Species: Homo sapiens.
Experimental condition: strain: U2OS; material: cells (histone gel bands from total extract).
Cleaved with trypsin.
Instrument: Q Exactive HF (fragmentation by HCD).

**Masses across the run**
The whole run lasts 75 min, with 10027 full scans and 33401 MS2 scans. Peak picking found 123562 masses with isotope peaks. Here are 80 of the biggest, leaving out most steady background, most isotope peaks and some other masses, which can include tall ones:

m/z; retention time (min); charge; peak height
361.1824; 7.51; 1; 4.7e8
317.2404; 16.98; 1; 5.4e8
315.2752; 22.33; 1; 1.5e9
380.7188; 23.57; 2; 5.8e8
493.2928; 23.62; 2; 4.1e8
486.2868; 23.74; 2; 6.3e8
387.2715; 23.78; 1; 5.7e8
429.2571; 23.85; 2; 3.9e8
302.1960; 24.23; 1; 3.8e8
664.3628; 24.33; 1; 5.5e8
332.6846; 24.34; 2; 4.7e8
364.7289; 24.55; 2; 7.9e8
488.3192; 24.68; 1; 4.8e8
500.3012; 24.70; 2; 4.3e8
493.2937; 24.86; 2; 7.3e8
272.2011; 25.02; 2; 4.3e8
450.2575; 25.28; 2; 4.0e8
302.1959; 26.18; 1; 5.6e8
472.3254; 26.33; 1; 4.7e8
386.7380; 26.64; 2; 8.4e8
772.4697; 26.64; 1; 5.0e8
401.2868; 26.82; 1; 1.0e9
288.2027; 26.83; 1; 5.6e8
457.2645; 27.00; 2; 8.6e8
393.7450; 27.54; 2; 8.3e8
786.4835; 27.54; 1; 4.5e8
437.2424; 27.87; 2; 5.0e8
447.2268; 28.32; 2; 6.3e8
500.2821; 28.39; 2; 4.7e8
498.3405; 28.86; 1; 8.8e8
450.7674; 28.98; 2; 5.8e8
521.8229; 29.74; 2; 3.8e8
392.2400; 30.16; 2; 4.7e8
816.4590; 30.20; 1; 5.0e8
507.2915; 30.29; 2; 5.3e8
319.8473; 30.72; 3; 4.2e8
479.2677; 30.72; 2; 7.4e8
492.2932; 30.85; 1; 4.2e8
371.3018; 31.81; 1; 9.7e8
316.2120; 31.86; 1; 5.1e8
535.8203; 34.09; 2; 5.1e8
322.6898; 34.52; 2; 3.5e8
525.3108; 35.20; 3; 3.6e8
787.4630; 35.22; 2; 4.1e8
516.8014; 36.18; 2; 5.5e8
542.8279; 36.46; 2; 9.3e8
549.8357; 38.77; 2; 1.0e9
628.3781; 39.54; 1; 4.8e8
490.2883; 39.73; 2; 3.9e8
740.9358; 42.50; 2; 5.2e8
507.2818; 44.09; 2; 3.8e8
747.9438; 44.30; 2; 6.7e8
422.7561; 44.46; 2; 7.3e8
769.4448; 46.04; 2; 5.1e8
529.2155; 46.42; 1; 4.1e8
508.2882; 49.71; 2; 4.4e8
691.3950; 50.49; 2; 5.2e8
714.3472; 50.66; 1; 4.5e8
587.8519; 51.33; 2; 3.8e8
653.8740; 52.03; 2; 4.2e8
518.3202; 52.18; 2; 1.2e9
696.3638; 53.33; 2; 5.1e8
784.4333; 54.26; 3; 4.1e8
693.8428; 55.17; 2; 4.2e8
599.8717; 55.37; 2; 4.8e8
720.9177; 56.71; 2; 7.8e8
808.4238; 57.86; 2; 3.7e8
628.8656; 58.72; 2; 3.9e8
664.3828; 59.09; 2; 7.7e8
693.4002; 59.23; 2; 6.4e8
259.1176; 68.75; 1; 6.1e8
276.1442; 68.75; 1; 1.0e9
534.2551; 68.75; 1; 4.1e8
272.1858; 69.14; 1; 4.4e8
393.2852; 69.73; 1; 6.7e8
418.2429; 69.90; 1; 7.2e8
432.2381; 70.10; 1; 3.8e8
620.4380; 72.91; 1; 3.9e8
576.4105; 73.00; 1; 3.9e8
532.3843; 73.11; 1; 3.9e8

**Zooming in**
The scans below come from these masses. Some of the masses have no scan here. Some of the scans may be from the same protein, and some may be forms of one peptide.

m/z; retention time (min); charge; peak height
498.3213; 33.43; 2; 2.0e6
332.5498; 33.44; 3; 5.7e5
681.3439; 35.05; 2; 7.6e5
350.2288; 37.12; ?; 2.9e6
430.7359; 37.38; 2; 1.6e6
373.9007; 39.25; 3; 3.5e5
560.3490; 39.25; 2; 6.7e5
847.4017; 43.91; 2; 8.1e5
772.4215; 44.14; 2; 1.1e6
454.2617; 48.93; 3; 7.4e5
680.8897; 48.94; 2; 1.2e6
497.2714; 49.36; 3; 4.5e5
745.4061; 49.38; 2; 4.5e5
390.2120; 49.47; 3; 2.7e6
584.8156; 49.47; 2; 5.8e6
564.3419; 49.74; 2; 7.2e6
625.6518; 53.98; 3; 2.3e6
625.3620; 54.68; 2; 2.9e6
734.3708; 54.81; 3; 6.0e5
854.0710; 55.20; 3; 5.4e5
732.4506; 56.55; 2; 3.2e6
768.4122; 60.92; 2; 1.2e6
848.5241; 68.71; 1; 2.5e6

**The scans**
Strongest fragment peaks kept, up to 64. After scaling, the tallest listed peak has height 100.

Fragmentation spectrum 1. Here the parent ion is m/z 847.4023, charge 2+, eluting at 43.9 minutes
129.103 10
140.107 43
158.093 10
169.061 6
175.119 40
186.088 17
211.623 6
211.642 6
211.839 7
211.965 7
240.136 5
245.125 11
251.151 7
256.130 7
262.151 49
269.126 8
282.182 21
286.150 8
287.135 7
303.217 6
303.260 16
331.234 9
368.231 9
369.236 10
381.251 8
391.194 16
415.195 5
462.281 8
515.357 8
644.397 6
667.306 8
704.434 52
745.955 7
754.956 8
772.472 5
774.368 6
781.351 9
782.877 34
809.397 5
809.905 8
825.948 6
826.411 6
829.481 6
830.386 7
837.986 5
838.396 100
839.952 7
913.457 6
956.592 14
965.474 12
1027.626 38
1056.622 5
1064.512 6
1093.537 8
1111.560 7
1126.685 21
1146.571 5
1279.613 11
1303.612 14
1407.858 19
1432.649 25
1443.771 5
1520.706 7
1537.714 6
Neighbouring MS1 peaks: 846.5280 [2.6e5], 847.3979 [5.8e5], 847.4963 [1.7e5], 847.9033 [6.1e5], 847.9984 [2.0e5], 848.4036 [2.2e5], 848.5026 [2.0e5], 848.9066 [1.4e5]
Likeliest peptide: EREWQK[Propionyl]NFEESR
Certainty: 90%
Fragment annotation:
129.103 10 unassigned
140.107 43 unassigned
158.093 10 y1-NH3
169.061 6 unassigned
175.119 40 y1
186.088 17 unassigned
211.623 6 unassigned
211.642 6 unassigned
211.839 7 unassigned
211.965 7 unassigned
240.136 5 unassigned
245.125 11 y2-NH3
251.151 7 unassigned
256.130 7 unassigned
262.151 49 y2
269.126 8 b2-NH3
282.182 21 unassigned
286.150 8 b2
287.135 7 unassigned
303.217 6 unassigned
303.260 16 unassigned
331.234 9 unassigned
368.231 9 unassigned
369.236 10 unassigned
381.251 8 unassigned
391.194 16 y3
415.195 5 b3
462.281 8 unassigned
515.357 8 unassigned
644.397 6 unassigned
667.306 8 y5
704.434 52 unassigned
745.955 7 unassigned
754.956 8 unassigned
772.472 5 unassigned
774.368 6 y11-NH3²⁺
781.351 9 y6
782.877 34 y11²⁺
809.397 5 unassigned
809.905 8 unassigned
825.948 6 unassigned
826.411 6 unassigned
829.481 6 unassigned
830.386 7 unassigned
837.986 5 unassigned
838.396 100 precursor-H2O²⁺
839.952 7 unassigned
913.457 6 b6
956.592 14 unassigned
965.474 12 y7
1027.626 38 unassigned
1056.622 5 unassigned
1064.512 6 unassigned
1093.537 8 y8
1111.560 7 unassigned
1126.685 21 unassigned
1146.571 5 unassigned
1279.613 11 y9
1303.612 14 b9
1407.858 19 unassigned
1432.649 25 b10
1443.771 5 unassigned
1520.706 7 unassigned
1537.714 6 unassigned

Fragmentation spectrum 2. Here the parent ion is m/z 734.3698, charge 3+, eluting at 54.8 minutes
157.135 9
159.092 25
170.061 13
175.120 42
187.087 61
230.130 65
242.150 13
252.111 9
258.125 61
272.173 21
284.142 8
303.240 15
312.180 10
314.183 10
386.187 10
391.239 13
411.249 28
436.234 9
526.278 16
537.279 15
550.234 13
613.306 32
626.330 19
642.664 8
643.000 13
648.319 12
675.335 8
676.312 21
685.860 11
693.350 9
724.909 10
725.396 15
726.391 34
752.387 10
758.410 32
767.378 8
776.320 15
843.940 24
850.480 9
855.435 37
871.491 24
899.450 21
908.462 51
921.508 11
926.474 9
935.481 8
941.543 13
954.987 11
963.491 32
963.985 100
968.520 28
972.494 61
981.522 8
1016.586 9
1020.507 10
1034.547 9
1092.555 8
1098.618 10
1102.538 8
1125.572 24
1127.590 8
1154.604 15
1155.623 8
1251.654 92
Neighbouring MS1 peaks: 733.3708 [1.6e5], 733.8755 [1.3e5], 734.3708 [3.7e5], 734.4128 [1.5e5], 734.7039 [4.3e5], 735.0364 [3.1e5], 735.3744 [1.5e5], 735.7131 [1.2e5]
Likeliest peptide: AWQEK[Propionyl]NHPWLELSDVHR
Certainty: 90%
Fragment annotation:
157.135 9 unassigned
159.092 25 immonium W
170.061 13 unassigned
175.120 42 y1
187.087 61 unassigned
230.130 65 a2
242.150 13 unassigned
252.111 9 internal NH
258.125 61 b2
272.173 21 unassigned
284.142 8 internal PW
303.240 15 unassigned
312.180 10 y2
314.183 10 unassigned
386.187 10 b3
391.239 13 unassigned
411.249 28 y3
436.234 9 internal K[Propionyl]NH
526.278 16 y4
537.279 15 unassigned
550.234 13 unassigned
613.306 32 y5
626.330 19 y10²⁺
642.664 8 unassigned
643.000 13 unassigned
648.319 12 unassigned
675.335 8 unassigned
676.312 21 unassigned
685.860 11 y11-H2O²⁺
693.350 9 unassigned
724.909 10 unassigned
725.396 15 unassigned
726.391 34 y6
752.387 10 unassigned
758.410 32 unassigned
767.378 8 unassigned
776.320 15 unassigned
843.940 24 y13²⁺
850.480 9 unassigned
855.435 37 y7
871.491 24 unassigned
899.450 21 y14-H2O²⁺
908.462 51 y14²⁺
921.508 11 unassigned
926.474 9 unassigned
935.481 8 unassigned
941.543 13 unassigned
954.987 11 unassigned
963.491 32 y15-H2O²⁺
963.985 100 y15-NH3²⁺
968.520 28 y8
972.494 61 y15²⁺
981.522 8 unassigned
1016.586 9 unassigned
1020.507 10 unassigned
1034.547 9 unassigned
1092.555 8 unassigned
1098.618 10 unassigned
1102.538 8 unassigned
1125.572 24 unassigned
1127.590 8 unassigned
1154.604 15 y9
1155.623 8 unassigned
1251.654 92 y10

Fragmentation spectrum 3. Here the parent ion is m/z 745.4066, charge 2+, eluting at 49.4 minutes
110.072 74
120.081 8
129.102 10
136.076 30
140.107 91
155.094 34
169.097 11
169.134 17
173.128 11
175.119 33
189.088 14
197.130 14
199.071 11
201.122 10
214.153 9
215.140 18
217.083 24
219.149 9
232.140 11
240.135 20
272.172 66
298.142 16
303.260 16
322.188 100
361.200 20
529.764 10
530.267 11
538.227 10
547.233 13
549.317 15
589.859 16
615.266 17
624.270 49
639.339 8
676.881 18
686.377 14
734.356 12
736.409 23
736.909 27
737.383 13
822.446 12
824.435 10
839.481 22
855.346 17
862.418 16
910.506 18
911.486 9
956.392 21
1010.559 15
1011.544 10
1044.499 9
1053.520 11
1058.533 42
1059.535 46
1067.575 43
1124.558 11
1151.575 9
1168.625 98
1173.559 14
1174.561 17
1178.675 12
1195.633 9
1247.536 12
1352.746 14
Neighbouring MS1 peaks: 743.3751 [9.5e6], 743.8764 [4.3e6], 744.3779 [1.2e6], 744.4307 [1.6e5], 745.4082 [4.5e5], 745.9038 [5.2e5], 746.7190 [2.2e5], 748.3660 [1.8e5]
Likeliest peptide: HK[Propionyl]TGPNLHGLFGR
Certainty: 90%
Fragment annotation:
110.072 74 immonium H
120.081 8 immonium F
129.102 10 unassigned
136.076 30 unassigned
140.107 91 unassigned
155.094 34 unassigned
169.097 11 unassigned
169.134 17 unassigned
173.128 11 unassigned
175.119 33 y1
189.088 14 unassigned
197.130 14 unassigned
199.071 11 unassigned
201.122 10 unassigned
214.153 9 unassigned
215.140 18 unassigned
217.083 24 unassigned
219.149 9 unassigned
232.140 11 y2
240.135 20 unassigned
272.172 66 unassigned
298.142 16 unassigned
303.260 16 unassigned
322.188 100 b2
361.200 20 y3-H2O
529.764 10 unassigned
530.267 11 unassigned
538.227 10 unassigned
547.233 13 unassigned
549.317 15 y5
589.859 16 unassigned
615.266 17 unassigned
624.270 49 unassigned
639.339 8 unassigned
676.881 18 y12²⁺
686.377 14 y6
734.356 12 unassigned
736.409 23 precursor-H2O²⁺
736.909 27 precursor-H2O²⁺ iso1
737.383 13 unassigned
822.446 12 unassigned
824.435 10 unassigned
839.481 22 unassigned
855.346 17 unassigned
862.418 16 unassigned
910.506 18 unassigned
911.486 9 unassigned
956.392 21 unassigned
1010.559 15 y9
1011.544 10 unassigned
1044.499 9 unassigned
1053.520 11 unassigned
1058.533 42 unassigned
1059.535 46 unassigned
1067.575 43 y10
1124.558 11 unassigned
1151.575 9 unassigned
1168.625 98 y11
1173.559 14 unassigned
1174.561 17 unassigned
1178.675 12 unassigned
1195.633 9 unassigned
1247.536 12 unassigned
1352.746 14 y12

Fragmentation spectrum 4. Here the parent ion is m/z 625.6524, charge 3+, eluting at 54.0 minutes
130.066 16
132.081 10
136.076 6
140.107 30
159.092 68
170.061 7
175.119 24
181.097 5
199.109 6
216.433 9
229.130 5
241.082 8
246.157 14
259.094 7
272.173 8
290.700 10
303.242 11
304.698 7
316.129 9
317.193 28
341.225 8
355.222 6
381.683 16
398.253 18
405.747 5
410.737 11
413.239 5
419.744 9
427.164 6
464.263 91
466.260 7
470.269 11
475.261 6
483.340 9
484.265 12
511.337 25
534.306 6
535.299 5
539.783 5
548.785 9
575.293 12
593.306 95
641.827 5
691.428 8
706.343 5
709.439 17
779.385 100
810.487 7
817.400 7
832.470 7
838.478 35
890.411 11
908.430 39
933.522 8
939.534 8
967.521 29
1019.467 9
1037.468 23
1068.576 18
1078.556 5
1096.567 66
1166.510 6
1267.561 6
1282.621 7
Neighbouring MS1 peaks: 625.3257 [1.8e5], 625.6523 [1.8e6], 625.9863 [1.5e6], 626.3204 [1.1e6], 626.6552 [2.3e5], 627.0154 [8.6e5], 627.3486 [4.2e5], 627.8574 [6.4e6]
Likeliest peptide: GK[Propionyl]RLPTEEEWEFAAR
Certainty: 90%
Fragment annotation:
130.066 16 unassigned
132.081 10 unassigned
136.076 6 unassigned
140.107 30 unassigned
159.092 68 immonium W
170.061 7 unassigned
175.119 24 y1
181.097 5 internal PT-H2O
199.109 6 internal PT
216.433 9 unassigned
229.130 5 y2-NH3
241.082 8 internal EE-H2O
246.157 14 y2
259.094 7 internal EE
272.173 8 unassigned
290.700 10 unassigned
303.242 11 unassigned
304.698 7 b5²⁺
316.129 9 internal EW
317.193 28 y3
341.225 8 unassigned
355.222 6 b6²⁺
381.683 16 y6-NH3²⁺
398.253 18 b3
405.747 5 unassigned
410.737 11 b7-H2O²⁺
413.239 5 unassigned
419.744 9 b7²⁺
427.164 6 unassigned
464.263 91 y4
466.260 7 unassigned
470.269 11 unassigned
475.261 6 b8-H2O²⁺
483.340 9 a4
484.265 12 b8²⁺
511.337 25 b4
534.306 6 unassigned
535.299 5 unassigned
539.783 5 b9-H2O²⁺
548.785 9 b9²⁺
575.293 12 y5-H2O
593.306 95 y5
641.827 5 b10²⁺
691.428 8 b6-H2O
706.343 5 b11²⁺
709.439 17 b6
779.385 100 y6
810.487 7 a7
817.400 7 y13²⁺
832.470 7 unassigned
838.478 35 b7
890.411 11 y7-H2O
908.430 39 y7
933.522 8 unassigned
939.534 8 unassigned
967.521 29 b8
1019.467 9 y8-H2O
1037.468 23 y8
1068.576 18 a9
1078.556 5 b9-H2O
1096.567 66 b9
1166.510 6 y9
1267.561 6 y10
1282.621 7 unassigned

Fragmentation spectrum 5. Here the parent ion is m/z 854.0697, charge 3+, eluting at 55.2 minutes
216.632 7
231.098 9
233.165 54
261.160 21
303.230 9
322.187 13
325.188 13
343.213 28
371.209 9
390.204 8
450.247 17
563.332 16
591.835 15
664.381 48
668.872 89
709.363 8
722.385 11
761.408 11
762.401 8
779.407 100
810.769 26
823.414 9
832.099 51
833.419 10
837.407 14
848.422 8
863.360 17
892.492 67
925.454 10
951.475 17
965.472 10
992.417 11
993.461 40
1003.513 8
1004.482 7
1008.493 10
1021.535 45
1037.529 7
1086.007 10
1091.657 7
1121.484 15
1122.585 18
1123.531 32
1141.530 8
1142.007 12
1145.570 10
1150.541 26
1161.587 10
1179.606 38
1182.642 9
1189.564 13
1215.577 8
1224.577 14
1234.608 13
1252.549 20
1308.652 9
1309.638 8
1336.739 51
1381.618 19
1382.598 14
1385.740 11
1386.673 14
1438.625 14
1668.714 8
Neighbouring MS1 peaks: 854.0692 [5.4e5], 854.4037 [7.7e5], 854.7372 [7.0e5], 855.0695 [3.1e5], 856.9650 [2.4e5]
Likeliest peptide: LFEYRNQGDEEGTEIDTLQFR
Certainty: 99%
Fragment annotation:
216.632 7 unassigned
231.098 9 internal TE
233.165 54 a2
261.160 21 b2
303.230 9 unassigned
322.187 13 y2
325.188 13 unassigned
343.213 28 unassigned
371.209 9 unassigned
390.204 8 b3
450.247 17 y3
563.332 16 y4
591.835 15 unassigned
664.381 48 y5
668.872 89 unassigned
709.363 8 b5
722.385 11 unassigned
761.408 11 y6-H2O
762.401 8 unassigned
779.407 100 y6
810.769 26 unassigned
823.414 9 b6
832.099 51 unassigned
833.419 10 unassigned
837.407 14 unassigned
848.422 8 unassigned
863.360 17 unassigned
892.492 67 y7
925.454 10 unassigned
951.475 17 b7
965.472 10 unassigned
992.417 11 unassigned
993.461 40 unassigned
1003.513 8 y8-H2O
1004.482 7 y17²⁺
1008.493 10 b8
1021.535 45 y8
1037.529 7 unassigned
1086.007 10 y18²⁺
1091.657 7 unassigned
1121.484 15 unassigned
1122.585 18 y9
1123.531 32 b9
1141.530 8 y19-H2O²⁺
1142.007 12 y19-NH3²⁺
1145.570 10 unassigned
1150.541 26 y19²⁺
1161.587 10 y10-H2O
1179.606 38 y10
1182.642 9 unassigned
1189.564 13 unassigned
1215.577 8 unassigned
1224.577 14 a10
1234.608 13 unassigned
1252.549 20 b10
1308.652 9 y11
1309.638 8 unassigned
1336.739 51 unassigned
1381.618 19 b11
1382.598 14 unassigned
1385.740 11 unassigned
1386.673 14 unassigned
1438.625 14 b12
1668.714 8 b14

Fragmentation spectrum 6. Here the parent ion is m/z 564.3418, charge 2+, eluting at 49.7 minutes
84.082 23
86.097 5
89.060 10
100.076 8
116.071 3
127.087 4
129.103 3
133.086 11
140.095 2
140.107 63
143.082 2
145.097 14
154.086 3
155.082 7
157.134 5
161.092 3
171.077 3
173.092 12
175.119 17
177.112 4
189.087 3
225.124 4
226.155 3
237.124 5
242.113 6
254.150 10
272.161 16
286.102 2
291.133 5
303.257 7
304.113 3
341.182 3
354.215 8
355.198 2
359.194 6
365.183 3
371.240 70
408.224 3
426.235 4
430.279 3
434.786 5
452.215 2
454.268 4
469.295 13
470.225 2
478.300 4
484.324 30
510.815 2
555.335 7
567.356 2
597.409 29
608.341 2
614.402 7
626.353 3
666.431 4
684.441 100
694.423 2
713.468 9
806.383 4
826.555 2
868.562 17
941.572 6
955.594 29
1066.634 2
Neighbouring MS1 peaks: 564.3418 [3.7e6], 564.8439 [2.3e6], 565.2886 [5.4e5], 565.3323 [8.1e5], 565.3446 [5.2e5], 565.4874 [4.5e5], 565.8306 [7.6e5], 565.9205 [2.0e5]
Likeliest peptide: ATSK[Propionyl]SLLPVR
Certainty: 90%
Fragment annotation:
84.082 23 unassigned
86.097 5 immonium L/I
89.060 10 unassigned
100.076 8 unassigned
116.071 3 unassigned
127.087 4 unassigned
129.103 3 unassigned
133.086 11 unassigned
140.095 2 unassigned
140.107 63 unassigned
143.082 2 unassigned
145.097 14 a2
154.086 3 unassigned
155.082 7 b2-H2O
157.134 5 unassigned
161.092 3 internal TS-CO
171.077 3 internal TS-H2O
173.092 12 b2
175.119 17 y1
177.112 4 unassigned
189.087 3 internal TS
225.124 4 unassigned
226.155 3 unassigned
237.124 5 unassigned
242.113 6 b3-H2O
254.150 10 internal SK[Propionyl]-H2O
272.161 16 internal SK[Propionyl]
286.102 2 unassigned
291.133 5 unassigned
303.257 7 unassigned
304.113 3 unassigned
341.182 3 internal SK[Propionyl]S-H2O
354.215 8 y3-NH3
355.198 2 unassigned
359.194 6 internal SK[Propionyl]S
365.183 3 unassigned
371.240 70 y3
408.224 3 unassigned
426.235 4 b4-H2O
430.279 3 unassigned
434.786 5 y7²⁺
452.215 2 unassigned
454.268 4 unassigned
469.295 13 y8-H2O²⁺
470.225 2 unassigned
478.300 4 y8²⁺
484.324 30 y4
510.815 2 unassigned
555.335 7 precursor-H2O²⁺
567.356 2 unassigned
597.409 29 y5
608.341 2 unassigned
614.402 7 unassigned
626.353 3 b6-H2O
666.431 4 y6-H2O
684.441 100 y6
694.423 2 unassigned
713.468 9 unassigned
806.383 4 unassigned
826.555 2 unassigned
868.562 17 y7
941.572 6 unassigned
955.594 29 y8
1066.634 2 unassigned

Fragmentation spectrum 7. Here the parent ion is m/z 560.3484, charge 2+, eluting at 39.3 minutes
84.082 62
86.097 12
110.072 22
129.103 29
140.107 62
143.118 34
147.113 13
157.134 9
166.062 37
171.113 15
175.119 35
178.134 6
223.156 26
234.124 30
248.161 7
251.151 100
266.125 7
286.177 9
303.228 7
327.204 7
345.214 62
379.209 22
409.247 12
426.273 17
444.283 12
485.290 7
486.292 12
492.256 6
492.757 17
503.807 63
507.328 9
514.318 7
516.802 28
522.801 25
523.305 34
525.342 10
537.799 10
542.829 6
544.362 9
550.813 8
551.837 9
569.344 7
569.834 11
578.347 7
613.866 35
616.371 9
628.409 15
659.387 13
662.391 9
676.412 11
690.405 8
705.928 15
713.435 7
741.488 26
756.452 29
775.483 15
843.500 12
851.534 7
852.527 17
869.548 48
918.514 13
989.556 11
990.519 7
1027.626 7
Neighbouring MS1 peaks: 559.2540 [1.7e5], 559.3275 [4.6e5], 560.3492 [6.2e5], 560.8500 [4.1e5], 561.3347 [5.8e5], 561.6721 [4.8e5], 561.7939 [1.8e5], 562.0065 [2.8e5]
Likeliest peptide: LHQLK[Propionyl]VPTK
Certainty: 90%
Fragment annotation:
84.082 62 immonium K-NH3
86.097 12 immonium L/I
110.072 22 immonium H
129.103 29 y1-H2O
140.107 62 unassigned
143.118 34 unassigned
147.113 13 y1
157.134 9 unassigned
166.062 37 unassigned
171.113 15 unassigned
175.119 35 unassigned
178.134 6 unassigned
223.156 26 a2
234.124 30 unassigned
248.161 7 y2
251.151 100 b2
266.125 7 internal HQ
286.177 9 unassigned
303.228 7 unassigned
327.204 7 y3-H2O
345.214 62 y3
379.209 22 b3
409.247 12 unassigned
426.273 17 y4-H2O
444.283 12 y4
485.290 7 unassigned
486.292 12 unassigned
492.256 6 unassigned
492.757 17 unassigned
503.807 63 y8²⁺
507.328 9 unassigned
514.318 7 unassigned
516.802 28 unassigned
522.801 25 unassigned
523.305 34 unassigned
525.342 10 internal QLK[Propionyl]V
537.799 10 unassigned
542.829 6 unassigned
544.362 9 unassigned
550.813 8 unassigned
551.837 9 precursor-NH3²⁺
569.344 7 unassigned
569.834 11 unassigned
578.347 7 unassigned
613.866 35 unassigned
616.371 9 unassigned
628.409 15 y5
659.387 13 b5-NH3
662.391 9 unassigned
676.412 11 b5
690.405 8 unassigned
705.928 15 unassigned
713.435 7 unassigned
741.488 26 y6
756.452 29 unassigned
775.483 15 b6
843.500 12 unassigned
851.534 7 y7-H2O
852.527 17 y7-NH3
869.548 48 y7
918.514 13 unassigned
989.556 11 unassigned
990.519 7 unassigned
1027.626 7 unassigned

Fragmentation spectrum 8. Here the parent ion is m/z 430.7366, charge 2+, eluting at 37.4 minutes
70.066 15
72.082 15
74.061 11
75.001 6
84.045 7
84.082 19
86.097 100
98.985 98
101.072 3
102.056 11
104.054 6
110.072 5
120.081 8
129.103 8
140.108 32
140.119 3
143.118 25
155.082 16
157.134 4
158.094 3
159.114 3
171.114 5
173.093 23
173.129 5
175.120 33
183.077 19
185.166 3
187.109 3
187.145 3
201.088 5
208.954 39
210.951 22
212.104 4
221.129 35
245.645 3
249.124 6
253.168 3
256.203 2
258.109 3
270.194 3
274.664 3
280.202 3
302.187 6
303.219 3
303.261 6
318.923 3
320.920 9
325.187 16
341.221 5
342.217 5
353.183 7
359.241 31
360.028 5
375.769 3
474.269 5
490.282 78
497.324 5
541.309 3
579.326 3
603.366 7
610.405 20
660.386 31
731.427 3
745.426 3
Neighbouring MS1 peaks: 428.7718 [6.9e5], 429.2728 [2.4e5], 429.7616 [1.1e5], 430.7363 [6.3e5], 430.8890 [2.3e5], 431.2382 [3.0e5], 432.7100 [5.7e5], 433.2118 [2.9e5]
Likeliest peptide: EAGLMK[Propionyl]R
Certainty: 90%
Fragment annotation:
70.066 15 unassigned
72.082 15 unassigned
74.061 11 unassigned
75.001 6 unassigned
84.045 7 immonium E-H2O
84.082 19 unassigned
86.097 100 immonium L/I
98.985 98 unassigned
101.072 3 unassigned
102.056 11 a1
104.054 6 immonium M
110.072 5 unassigned
120.081 8 unassigned
129.103 8 unassigned
140.108 32 unassigned
140.119 3 unassigned
143.118 25 internal GL-CO
155.082 16 unassigned
157.134 4 unassigned
158.094 3 y1-NH3
159.114 3 unassigned
171.114 5 internal GL
173.093 23 a2
173.129 5 unassigned
175.120 33 y1
183.077 19 b2-H2O
185.166 3 unassigned
187.109 3 unassigned
187.145 3 unassigned
201.088 5 b2
208.954 39 unassigned
210.951 22 unassigned
212.104 4 unassigned
221.129 35 unassigned
245.645 3 unassigned
249.124 6 unassigned
253.168 3 unassigned
256.203 2 unassigned
258.109 3 b3
270.194 3 unassigned
274.664 3 unassigned
280.202 3 unassigned
302.187 6 y4²⁺
303.219 3 unassigned
303.261 6 unassigned
318.923 3 unassigned
320.920 9 unassigned
325.187 16 unassigned
341.221 5 unassigned
342.217 5 y2-NH3
353.183 7 b4-H2O
359.241 31 y2
360.028 5 unassigned
375.769 3 unassigned
474.269 5 unassigned
490.282 78 y3
497.324 5 unassigned
541.309 3 unassigned
579.326 3 unassigned
603.366 7 y4
610.405 20 unassigned
660.386 31 y5
731.427 3 y6
745.426 3 unassigned

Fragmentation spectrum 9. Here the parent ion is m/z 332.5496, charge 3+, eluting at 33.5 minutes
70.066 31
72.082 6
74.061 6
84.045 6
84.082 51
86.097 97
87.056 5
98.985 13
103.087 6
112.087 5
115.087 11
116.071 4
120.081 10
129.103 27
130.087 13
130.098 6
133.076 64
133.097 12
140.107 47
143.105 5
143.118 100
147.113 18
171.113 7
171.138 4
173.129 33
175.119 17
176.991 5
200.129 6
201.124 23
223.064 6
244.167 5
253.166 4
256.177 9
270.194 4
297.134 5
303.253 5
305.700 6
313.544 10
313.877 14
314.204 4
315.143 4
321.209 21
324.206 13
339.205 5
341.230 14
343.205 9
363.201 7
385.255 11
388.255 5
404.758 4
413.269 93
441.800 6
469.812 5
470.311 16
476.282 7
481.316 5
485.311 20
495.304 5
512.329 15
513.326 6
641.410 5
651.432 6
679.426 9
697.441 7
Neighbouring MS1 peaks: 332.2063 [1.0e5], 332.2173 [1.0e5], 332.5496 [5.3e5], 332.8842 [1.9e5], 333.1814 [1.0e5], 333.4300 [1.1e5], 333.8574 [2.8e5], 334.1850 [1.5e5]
Likeliest peptide: GLK[Propionyl]RPGK[Propionyl]K
Certainty: 90%
Fragment annotation:
70.066 31 immonium P
72.082 6 unassigned
74.061 6 y1²⁺
84.045 6 unassigned
84.082 51 immonium K-NH3
86.097 97 immonium L/I
87.056 5 unassigned
98.985 13 unassigned
103.087 6 unassigned
112.087 5 immonium R-NH3
115.087 11 unassigned
116.071 4 unassigned
120.081 10 unassigned
129.103 27 y1-H2O
130.087 13 y1-NH3
130.098 6 unassigned
133.076 64 unassigned
133.097 12 unassigned
140.107 47 unassigned
143.105 5 unassigned
143.118 100 a2
147.113 18 y1
171.113 7 b2
171.138 4 unassigned
173.129 33 unassigned
175.119 17 unassigned
176.991 5 unassigned
200.129 6 unassigned
201.124 23 unassigned
223.064 6 unassigned
244.167 5 unassigned
253.166 4 unassigned
256.177 9 unassigned
270.194 4 unassigned
297.134 5 unassigned
303.253 5 unassigned
305.700 6 unassigned
313.544 10 y7³⁺
313.877 14 unassigned
314.204 4 unassigned
315.143 4 unassigned
321.209 21 y5²⁺
324.206 13 b6-H2O²⁺
339.205 5 internal PGK[Propionyl]
341.230 14 internal K[Propionyl]R
343.205 9 unassigned
363.201 7 unassigned
385.255 11 unassigned
388.255 5 y3
404.758 4 y6-NH3²⁺
413.269 93 y6²⁺
441.800 6 unassigned
469.812 5 y7²⁺
470.311 16 unassigned
476.282 7 unassigned
481.316 5 unassigned
485.311 20 y4
495.304 5 internal K[Propionyl]RPG
512.329 15 unassigned
513.326 6 unassigned
641.410 5 y5
651.432 6 unassigned
679.426 9 unassigned
697.441 7 unassigned

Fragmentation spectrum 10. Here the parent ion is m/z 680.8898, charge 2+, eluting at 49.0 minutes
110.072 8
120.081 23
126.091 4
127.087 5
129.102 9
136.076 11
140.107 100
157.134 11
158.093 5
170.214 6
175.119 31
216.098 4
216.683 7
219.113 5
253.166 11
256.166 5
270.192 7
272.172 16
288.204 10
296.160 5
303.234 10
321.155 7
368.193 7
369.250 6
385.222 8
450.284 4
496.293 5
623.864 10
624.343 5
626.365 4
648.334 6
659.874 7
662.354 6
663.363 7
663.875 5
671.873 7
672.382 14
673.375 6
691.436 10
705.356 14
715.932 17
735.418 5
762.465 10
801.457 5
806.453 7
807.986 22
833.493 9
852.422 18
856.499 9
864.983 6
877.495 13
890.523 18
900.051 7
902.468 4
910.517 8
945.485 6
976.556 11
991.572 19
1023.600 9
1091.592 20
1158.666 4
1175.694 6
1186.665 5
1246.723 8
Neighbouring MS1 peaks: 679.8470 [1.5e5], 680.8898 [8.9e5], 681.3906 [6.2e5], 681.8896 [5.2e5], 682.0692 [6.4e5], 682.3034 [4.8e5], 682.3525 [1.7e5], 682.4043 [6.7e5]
Likeliest peptide: LRDVAALNGLYR
Certainty: 99%
Fragment annotation:
110.072 8 unassigned
120.081 23 unassigned
126.091 4 unassigned
127.087 5 unassigned
129.102 9 unassigned
136.076 11 immonium Y
140.107 100 unassigned
157.134 11 unassigned
158.093 5 y1-NH3
170.214 6 unassigned
175.119 31 y1
216.098 4 unassigned
216.683 7 unassigned
219.113 5 unassigned
253.166 11 b2-NH3
256.166 5 internal AAL
270.192 7 b2
272.172 16 unassigned
288.204 10 unassigned
296.160 5 unassigned
303.234 10 unassigned
321.155 7 y2-NH3
368.193 7 b3-NH3
369.250 6 unassigned
385.222 8 b3
450.284 4 unassigned
496.293 5 unassigned
623.864 10 unassigned
624.343 5 y11²⁺
626.365 4 b6
648.334 6 unassigned
659.874 7 unassigned
662.354 6 unassigned
663.363 7 unassigned
663.875 5 unassigned
671.873 7 unassigned
672.382 14 precursor-NH3²⁺
673.375 6 unassigned
691.436 10 unassigned
705.356 14 unassigned
715.932 17 unassigned
735.418 5 y6
762.465 10 unassigned
801.457 5 unassigned
806.453 7 y7
807.986 22 unassigned
833.493 9 unassigned
852.422 18 unassigned
856.499 9 unassigned
864.983 6 unassigned
877.495 13 y8
890.523 18 unassigned
900.051 7 unassigned
902.468 4 unassigned
910.517 8 b9
945.485 6 unassigned
976.556 11 y9
991.572 19 unassigned
1023.600 9 b10
1091.592 20 y10
1158.666 4 a11
1175.694 6 unassigned
1186.665 5 b11
1246.723 8 unassigned

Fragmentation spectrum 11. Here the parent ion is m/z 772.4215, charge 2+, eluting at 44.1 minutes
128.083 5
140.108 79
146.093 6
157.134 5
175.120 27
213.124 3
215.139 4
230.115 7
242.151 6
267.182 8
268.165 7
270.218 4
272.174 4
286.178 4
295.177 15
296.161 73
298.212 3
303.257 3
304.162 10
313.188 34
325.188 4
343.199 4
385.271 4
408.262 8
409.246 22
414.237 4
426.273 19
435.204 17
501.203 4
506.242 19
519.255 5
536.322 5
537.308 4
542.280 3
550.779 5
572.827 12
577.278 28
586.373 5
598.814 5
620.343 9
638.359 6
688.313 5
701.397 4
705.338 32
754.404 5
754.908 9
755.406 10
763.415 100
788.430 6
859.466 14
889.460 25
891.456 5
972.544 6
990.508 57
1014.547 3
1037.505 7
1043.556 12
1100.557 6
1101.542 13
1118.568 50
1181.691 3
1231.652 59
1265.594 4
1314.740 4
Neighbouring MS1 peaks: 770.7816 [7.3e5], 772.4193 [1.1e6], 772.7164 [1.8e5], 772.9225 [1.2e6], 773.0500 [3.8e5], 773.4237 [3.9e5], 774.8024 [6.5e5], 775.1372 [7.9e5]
Likeliest peptide: QK[Propionyl]LQTK[Propionyl]QAAMER
Certainty: 90%
Fragment annotation:
128.083 5 unassigned
140.108 79 unassigned
146.093 6 unassigned
157.134 5 unassigned
175.120 27 y1
213.124 3 unassigned
215.139 4 unassigned
230.115 7 internal QT
242.151 6 internal LQ
267.182 8 unassigned
268.165 7 internal TK[Propionyl]-H2O
270.218 4 internal K[Propionyl]L-CO
272.174 4 unassigned
286.178 4 internal TK[Propionyl]
295.177 15 b2-H2O
296.161 73 b2-NH3
298.212 3 internal K[Propionyl]L
303.257 3 unassigned
304.162 10 y2
313.188 34 b2
325.188 4 internal LQT-H2O
343.199 4 internal LQT
385.271 4 unassigned
408.262 8 b3-H2O
409.246 22 b3-NH3
414.237 4 internal QTK[Propionyl]
426.273 19 b3
435.204 17 y3
501.203 4 unassigned
506.242 19 y4
519.255 5 unassigned
536.322 5 b4-H2O
537.308 4 b4-NH3
542.280 3 unassigned
550.779 5 y9-H2O²⁺
572.827 12 unassigned
577.278 28 y5
586.373 5 unassigned
598.814 5 unassigned
620.343 9 unassigned
638.359 6 b5-NH3
688.313 5 y6-NH3
701.397 4 unassigned
705.338 32 y6
754.404 5 unassigned
754.908 9 unassigned
755.406 10 unassigned
763.415 100 precursor-H2O²⁺
788.430 6 unassigned
859.466 14 unassigned
889.460 25 y7
891.456 5 unassigned
972.544 6 unassigned
990.508 57 y8
1014.547 3 unassigned
1037.505 7 unassigned
1043.556 12 unassigned
1100.557 6 y9-H2O
1101.542 13 y9-NH3
1118.568 50 y9
1181.691 3 unassigned
1231.652 59 y10
1265.594 4 unassigned
1314.740 4 unassigned

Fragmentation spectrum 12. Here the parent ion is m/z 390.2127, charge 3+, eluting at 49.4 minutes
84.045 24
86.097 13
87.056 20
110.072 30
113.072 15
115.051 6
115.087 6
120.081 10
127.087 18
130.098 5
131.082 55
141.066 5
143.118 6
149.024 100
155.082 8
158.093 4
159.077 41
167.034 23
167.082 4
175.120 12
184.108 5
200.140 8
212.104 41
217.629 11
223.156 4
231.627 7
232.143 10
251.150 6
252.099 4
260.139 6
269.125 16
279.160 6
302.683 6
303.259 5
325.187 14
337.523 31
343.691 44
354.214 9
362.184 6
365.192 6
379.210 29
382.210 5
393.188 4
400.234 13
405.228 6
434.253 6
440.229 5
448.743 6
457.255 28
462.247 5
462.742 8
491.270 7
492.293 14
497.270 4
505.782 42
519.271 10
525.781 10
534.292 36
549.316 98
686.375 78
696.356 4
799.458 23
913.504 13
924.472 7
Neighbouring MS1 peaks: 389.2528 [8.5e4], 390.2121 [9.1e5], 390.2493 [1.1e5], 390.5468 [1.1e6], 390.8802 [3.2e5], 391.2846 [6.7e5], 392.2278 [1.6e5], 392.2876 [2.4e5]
Compared with scan 3, this peptide measures about 321.18 Da lighter. Recurring here: that scan's y1, y2, y5 and y6.
Likeliest peptide: TGPNLHGLFGR
Certainty: 99%
Fragment annotation:
84.045 24 unassigned
86.097 13 immonium L/I
87.056 20 immonium N
110.072 30 immonium H
113.072 15 unassigned
115.051 6 unassigned
115.087 6 unassigned
120.081 10 immonium F
127.087 18 internal GP-CO
130.098 5 unassigned
131.082 55 a2
141.066 5 b2-H2O
143.118 6 unassigned
149.024 100 unassigned
155.082 8 internal GP
158.093 4 y1-NH3
159.077 41 b2
167.034 23 unassigned
167.082 4 unassigned
175.120 12 y1
184.108 5 internal PN-CO
200.140 8 unassigned
212.104 41 internal PN
217.629 11 unassigned
223.156 4 internal LH-CO
231.627 7 unassigned
232.143 10 y2
251.150 6 internal LH
252.099 4 unassigned
260.139 6 unassigned
269.125 16 internal GPN
279.160 6 unassigned
302.683 6 unassigned
303.259 5 unassigned
325.187 14 internal PNL
337.523 31 y9³⁺
343.691 44 y6²⁺
354.214 9 unassigned
362.184 6 y3-NH3
365.192 6 internal NLH
379.210 29 y3
382.210 5 internal GPNL
393.188 4 unassigned
400.234 13 y7²⁺
405.228 6 unassigned
434.253 6 unassigned
440.229 5 unassigned
448.743 6 y8-NH3²⁺
457.255 28 y8²⁺
462.247 5 internal PNLH
462.742 8 unassigned
491.270 7 unassigned
492.293 14 y4
497.270 4 y9-NH3²⁺
505.782 42 y9²⁺
519.271 10 internal PNLHG
525.781 10 y10-NH3²⁺
534.292 36 y10²⁺
549.316 98 y5
686.375 78 y6
696.356 4 unassigned
799.458 23 y7
913.504 13 y8
924.472 7 unassigned

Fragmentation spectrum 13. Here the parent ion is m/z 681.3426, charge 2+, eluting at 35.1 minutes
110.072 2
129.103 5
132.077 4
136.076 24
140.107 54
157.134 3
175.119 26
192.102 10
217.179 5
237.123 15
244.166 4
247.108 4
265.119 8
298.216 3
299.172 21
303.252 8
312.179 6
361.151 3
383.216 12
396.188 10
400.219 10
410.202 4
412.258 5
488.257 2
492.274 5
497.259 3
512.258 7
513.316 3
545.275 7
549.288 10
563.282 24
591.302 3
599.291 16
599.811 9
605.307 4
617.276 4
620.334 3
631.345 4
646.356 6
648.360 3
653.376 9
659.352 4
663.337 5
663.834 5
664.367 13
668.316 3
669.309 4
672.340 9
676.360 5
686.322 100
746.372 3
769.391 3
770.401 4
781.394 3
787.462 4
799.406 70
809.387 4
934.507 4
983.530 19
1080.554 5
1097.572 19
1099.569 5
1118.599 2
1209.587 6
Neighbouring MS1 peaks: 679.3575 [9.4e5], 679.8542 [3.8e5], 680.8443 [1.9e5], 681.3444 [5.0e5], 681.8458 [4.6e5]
Likeliest peptide: YTNK[Propionyl]ISSEAHR
Certainty: 90%
Fragment annotation:
110.072 2 immonium H
129.103 5 unassigned
132.077 4 unassigned
136.076 24 immonium Y
140.107 54 unassigned
157.134 3 unassigned
175.119 26 y1
192.102 10 unassigned
217.179 5 unassigned
237.123 15 a2
244.166 4 unassigned
247.108 4 b2-H2O
265.119 8 b2
298.216 3 internal K[Propionyl]I
299.172 21 internal NK[Propionyl]
303.252 8 unassigned
312.179 6 y2
361.151 3 b3-H2O
383.216 12 y3
396.188 10 unassigned
400.219 10 internal TNK[Propionyl]
410.202 4 unassigned
412.258 5 internal NK[Propionyl]I
488.257 2 unassigned
492.274 5 y8²⁺
497.259 3 unassigned
512.258 7 y4
513.316 3 unassigned
545.275 7 b4-H2O
549.288 10 y9²⁺
563.282 24 b4
591.302 3 y10-NH3²⁺
599.291 16 y5
599.811 9 y10²⁺
605.307 4 unassigned
617.276 4 unassigned
620.334 3 unassigned
631.345 4 unassigned
646.356 6 unassigned
648.360 3 unassigned
653.376 9 unassigned
659.352 4 unassigned
663.337 5 unassigned
663.834 5 unassigned
664.367 13 unassigned
668.316 3 y6-H2O
669.309 4 unassigned
672.340 9 precursor-H2O²⁺
676.360 5 unassigned
686.322 100 y6
746.372 3 b6-NH3
769.391 3 unassigned
770.401 4 unassigned
781.394 3 y7-H2O
787.462 4 unassigned
799.406 70 y7
809.387 4 unassigned
934.507 4 unassigned
983.530 19 y8
1080.554 5 y9-NH3
1097.572 19 y9
1099.569 5 unassigned
1118.599 2 unassigned
1209.587 6 unassigned

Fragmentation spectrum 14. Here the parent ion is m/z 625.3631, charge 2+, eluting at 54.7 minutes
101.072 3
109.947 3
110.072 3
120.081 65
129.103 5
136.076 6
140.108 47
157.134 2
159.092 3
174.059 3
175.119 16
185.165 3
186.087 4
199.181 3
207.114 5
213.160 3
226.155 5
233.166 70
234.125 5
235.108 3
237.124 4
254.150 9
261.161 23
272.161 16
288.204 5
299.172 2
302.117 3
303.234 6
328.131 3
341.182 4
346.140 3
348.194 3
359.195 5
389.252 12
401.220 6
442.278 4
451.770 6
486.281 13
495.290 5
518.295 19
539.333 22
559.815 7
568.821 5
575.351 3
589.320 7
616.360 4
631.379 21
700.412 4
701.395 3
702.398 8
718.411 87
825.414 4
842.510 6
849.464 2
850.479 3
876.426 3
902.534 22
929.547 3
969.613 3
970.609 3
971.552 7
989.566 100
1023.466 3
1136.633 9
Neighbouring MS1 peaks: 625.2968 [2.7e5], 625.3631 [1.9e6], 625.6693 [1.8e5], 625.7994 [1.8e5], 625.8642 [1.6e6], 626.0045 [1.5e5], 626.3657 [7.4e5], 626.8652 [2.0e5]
Likeliest peptide: LFSK[Propionyl]SIETLR
Certainty: 90%
Fragment annotation:
101.072 3 unassigned
109.947 3 unassigned
110.072 3 unassigned
120.081 65 immonium F
129.103 5 unassigned
136.076 6 unassigned
140.108 47 unassigned
157.134 2 unassigned
159.092 3 unassigned
174.059 3 unassigned
175.119 16 y1
185.165 3 unassigned
186.087 4 unassigned
199.181 3 unassigned
207.114 5 internal FS-CO
213.160 3 unassigned
226.155 5 unassigned
233.166 70 a2
234.125 5 unassigned
235.108 3 internal FS
237.124 4 unassigned
254.150 9 internal SK[Propionyl]-H2O
261.161 23 b2
272.161 16 internal SK[Propionyl]
288.204 5 y2
299.172 2 unassigned
302.117 3 unassigned
303.234 6 unassigned
328.131 3 unassigned
341.182 4 internal SK[Propionyl]S-H2O
346.140 3 unassigned
348.194 3 b3
359.195 5 internal SK[Propionyl]S
389.252 12 y3
401.220 6 unassigned
442.278 4 unassigned
451.770 6 y7²⁺
486.281 13 y8-H2O²⁺
495.290 5 y8²⁺
518.295 19 y4
539.333 22 unassigned
559.815 7 y9-H2O²⁺
568.821 5 y9²⁺
575.351 3 unassigned
589.320 7 unassigned
616.360 4 precursor-H2O²⁺
631.379 21 y5
700.412 4 unassigned
701.395 3 unassigned
702.398 8 unassigned
718.411 87 y6
825.414 4 unassigned
842.510 6 unassigned
849.464 2 unassigned
850.479 3 unassigned
876.426 3 unassigned
902.534 22 y7
929.547 3 unassigned
969.613 3 unassigned
970.609 3 unassigned
971.552 7 y8-H2O
989.566 100 y8
1023.466 3 unassigned
1136.633 9 y9

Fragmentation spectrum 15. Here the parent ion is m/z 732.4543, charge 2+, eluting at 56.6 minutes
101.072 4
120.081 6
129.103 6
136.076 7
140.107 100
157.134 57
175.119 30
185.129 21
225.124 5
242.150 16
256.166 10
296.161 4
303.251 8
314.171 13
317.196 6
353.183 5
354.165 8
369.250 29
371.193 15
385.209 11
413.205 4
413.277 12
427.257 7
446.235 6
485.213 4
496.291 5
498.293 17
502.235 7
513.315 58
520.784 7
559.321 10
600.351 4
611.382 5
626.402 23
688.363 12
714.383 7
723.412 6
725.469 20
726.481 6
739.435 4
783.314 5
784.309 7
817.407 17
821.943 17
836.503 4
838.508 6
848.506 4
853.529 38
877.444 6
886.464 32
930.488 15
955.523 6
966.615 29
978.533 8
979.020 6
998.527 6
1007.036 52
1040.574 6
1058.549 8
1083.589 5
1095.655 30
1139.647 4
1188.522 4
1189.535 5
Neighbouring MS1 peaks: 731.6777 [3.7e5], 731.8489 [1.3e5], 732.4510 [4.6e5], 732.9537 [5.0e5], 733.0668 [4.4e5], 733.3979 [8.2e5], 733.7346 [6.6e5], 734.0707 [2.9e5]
Likeliest peptide: IAK[Propionyl]EIQVIPLQR
Certainty: 90%
Fragment annotation:
101.072 4 immonium Q
120.081 6 unassigned
129.103 6 unassigned
136.076 7 unassigned
140.107 100 unassigned
157.134 57 a2
175.119 30 y1
185.129 21 b2
225.124 5 unassigned
242.150 16 internal IQ
256.166 10 internal AK[Propionyl]
296.161 4 internal K[Propionyl]E-H2O
303.251 8 unassigned
314.171 13 internal K[Propionyl]E
317.196 6 unassigned
353.183 5 internal EIQ-H2O
354.165 8 unassigned
369.250 29 b3
371.193 15 internal EIQ
385.209 11 internal AK[Propionyl]E
413.205 4 unassigned
413.277 12 unassigned
427.257 7 internal K[Propionyl]EI
446.235 6 unassigned
485.213 4 unassigned
496.291 5 y4-NH3
498.293 17 b4
502.235 7 unassigned
513.315 58 y4
520.784 7 unassigned
559.321 10 unassigned
600.351 4 unassigned
611.382 5 b5
626.402 23 y5
688.363 12 unassigned
714.383 7 unassigned
723.412 6 unassigned
725.469 20 y6
726.481 6 unassigned
739.435 4 b6
783.314 5 unassigned
784.309 7 unassigned
817.407 17 unassigned
821.943 17 unassigned
836.503 4 y7-NH3
838.508 6 b7
848.506 4 unassigned
853.529 38 y7
877.444 6 unassigned
886.464 32 unassigned
930.488 15 unassigned
955.523 6 unassigned
966.615 29 y8
978.533 8 unassigned
979.020 6 unassigned
998.527 6 unassigned
1007.036 52 unassigned
1040.574 6 unassigned
1058.549 8 unassigned
1083.589 5 unassigned
1095.655 30 y9
1139.647 4 unassigned
1188.522 4 unassigned
1189.535 5 unassigned

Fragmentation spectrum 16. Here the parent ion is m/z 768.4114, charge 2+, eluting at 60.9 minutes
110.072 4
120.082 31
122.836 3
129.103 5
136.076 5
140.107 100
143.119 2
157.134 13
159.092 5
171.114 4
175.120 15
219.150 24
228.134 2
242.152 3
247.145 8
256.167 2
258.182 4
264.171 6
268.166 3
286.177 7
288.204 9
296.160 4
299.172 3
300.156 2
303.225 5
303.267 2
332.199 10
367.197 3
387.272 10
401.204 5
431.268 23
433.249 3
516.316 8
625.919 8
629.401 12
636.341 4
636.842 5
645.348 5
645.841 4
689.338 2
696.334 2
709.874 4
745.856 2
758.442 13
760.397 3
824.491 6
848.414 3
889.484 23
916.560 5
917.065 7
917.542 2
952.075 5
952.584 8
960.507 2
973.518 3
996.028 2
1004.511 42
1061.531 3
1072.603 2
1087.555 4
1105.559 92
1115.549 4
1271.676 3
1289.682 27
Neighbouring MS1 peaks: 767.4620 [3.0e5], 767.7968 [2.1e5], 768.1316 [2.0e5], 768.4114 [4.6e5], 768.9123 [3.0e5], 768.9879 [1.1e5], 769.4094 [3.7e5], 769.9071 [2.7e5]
Likeliest peptide: VFK[Propionyl]TDMELEVLR
Certainty: 90%
Fragment annotation:
110.072 4 unassigned
120.082 31 immonium F
122.836 3 unassigned
129.103 5 unassigned
136.076 5 unassigned
140.107 100 unassigned
143.119 2 unassigned
157.134 13 unassigned
159.092 5 unassigned
171.114 4 unassigned
175.120 15 y1
219.150 24 a2
228.134 2 unassigned
242.152 3 unassigned
247.145 8 b2
256.167 2 unassigned
258.182 4 internal K[Propionyl]T-CO
264.171 6 unassigned
268.166 3 internal K[Propionyl]T-H2O
286.177 7 internal K[Propionyl]T
288.204 9 y2
296.160 4 unassigned
299.172 3 unassigned
300.156 2 unassigned
303.225 5 unassigned
303.267 2 unassigned
332.199 10 internal FK[Propionyl]
367.197 3 unassigned
387.272 10 y3
401.204 5 internal K[Propionyl]TD
431.268 23 b3
433.249 3 internal FK[Propionyl]T
516.316 8 y4
625.919 8 unassigned
629.401 12 y5
636.341 4 y10-H2O²⁺
636.842 5 y10-H2O²⁺ iso1
645.348 5 y10²⁺
645.841 4 unassigned
689.338 2 unassigned
696.334 2 unassigned
709.874 4 y11-H2O²⁺
745.856 2 unassigned
758.442 13 y6
760.397 3 unassigned
824.491 6 unassigned
848.414 3 unassigned
889.484 23 y7
916.560 5 unassigned
917.065 7 unassigned
917.542 2 unassigned
952.075 5 unassigned
952.584 8 unassigned
960.507 2 unassigned
973.518 3 unassigned
996.028 2 unassigned
1004.511 42 y8
1061.531 3 unassigned
1072.603 2 unassigned
1087.555 4 y9-H2O
1105.559 92 y9
1115.549 4 unassigned
1271.676 3 y10-H2O
1289.682 27 y10

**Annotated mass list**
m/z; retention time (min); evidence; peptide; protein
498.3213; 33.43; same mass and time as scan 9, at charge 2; GLK[Propionyl]RPGK[Propionyl]K; EBNA1BP2
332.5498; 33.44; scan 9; GLK[Propionyl]RPGK[Propionyl]K; EBNA1BP2
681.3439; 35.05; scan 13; YTNK[Propionyl]ISSEAHR; PEPD
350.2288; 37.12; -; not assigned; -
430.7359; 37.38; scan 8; EAGLMK[Propionyl]R; ARG2
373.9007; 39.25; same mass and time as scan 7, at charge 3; LHQLK[Propionyl]VPTK; EBNA1BP2
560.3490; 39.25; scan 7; LHQLK[Propionyl]VPTK; EBNA1BP2
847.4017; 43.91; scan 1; EREWQK[Propionyl]NFEESR; DNAJC8
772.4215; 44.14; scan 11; QK[Propionyl]LQTK[Propionyl]QAAMER; EBNA1BP2
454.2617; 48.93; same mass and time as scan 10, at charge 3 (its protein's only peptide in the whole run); LRDVAALNGLYR; EMC10 (rests on one peptide)
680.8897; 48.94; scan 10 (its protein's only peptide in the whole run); LRDVAALNGLYR; EMC10 (rests on one peptide)
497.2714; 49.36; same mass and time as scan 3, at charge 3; HK[Propionyl]TGPNLHGLFGR; CYCS
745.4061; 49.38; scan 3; HK[Propionyl]TGPNLHGLFGR; CYCS
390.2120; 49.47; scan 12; TGPNLHGLFGR; CYCS
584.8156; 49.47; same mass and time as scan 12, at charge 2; TGPNLHGLFGR; CYCS
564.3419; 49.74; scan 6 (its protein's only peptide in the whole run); ATSK[Propionyl]SLLPVR; KNSTRN (rests on one peptide)
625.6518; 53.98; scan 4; GK[Propionyl]RLPTEEEWEFAAR; SUMF2
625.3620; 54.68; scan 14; LFSK[Propionyl]SIETLR; UBA2
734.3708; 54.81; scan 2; AWQEK[Propionyl]NHPWLELSDVHR; POLDIP2
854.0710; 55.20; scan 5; LFEYRNQGDEEGTEIDTLQFR; POLR1C
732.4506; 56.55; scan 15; IAK[Propionyl]EIQVIPLQR; IMPA1
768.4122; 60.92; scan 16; VFK[Propionyl]TDMELEVLR; PEPD
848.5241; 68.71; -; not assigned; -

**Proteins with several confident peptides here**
- Scans 3 and 12: 2 peptides of Cytochrome c (CYCS, P99999). These scans cover residues 27-39 of its 105 residues.
- Scans 7, 9 and 11: 3 peptides of Probable rRNA-processing protein EBP2 (EBNA1BP2, Q99848). These scans cover residues 123-131, 152-163 and 280-287 of its 306 residues.
- Scans 13 and 16: 2 peptides of Xaa-Pro dipeptidase (PEPD, P12955). These scans cover residues 185-207 of its 493 residues.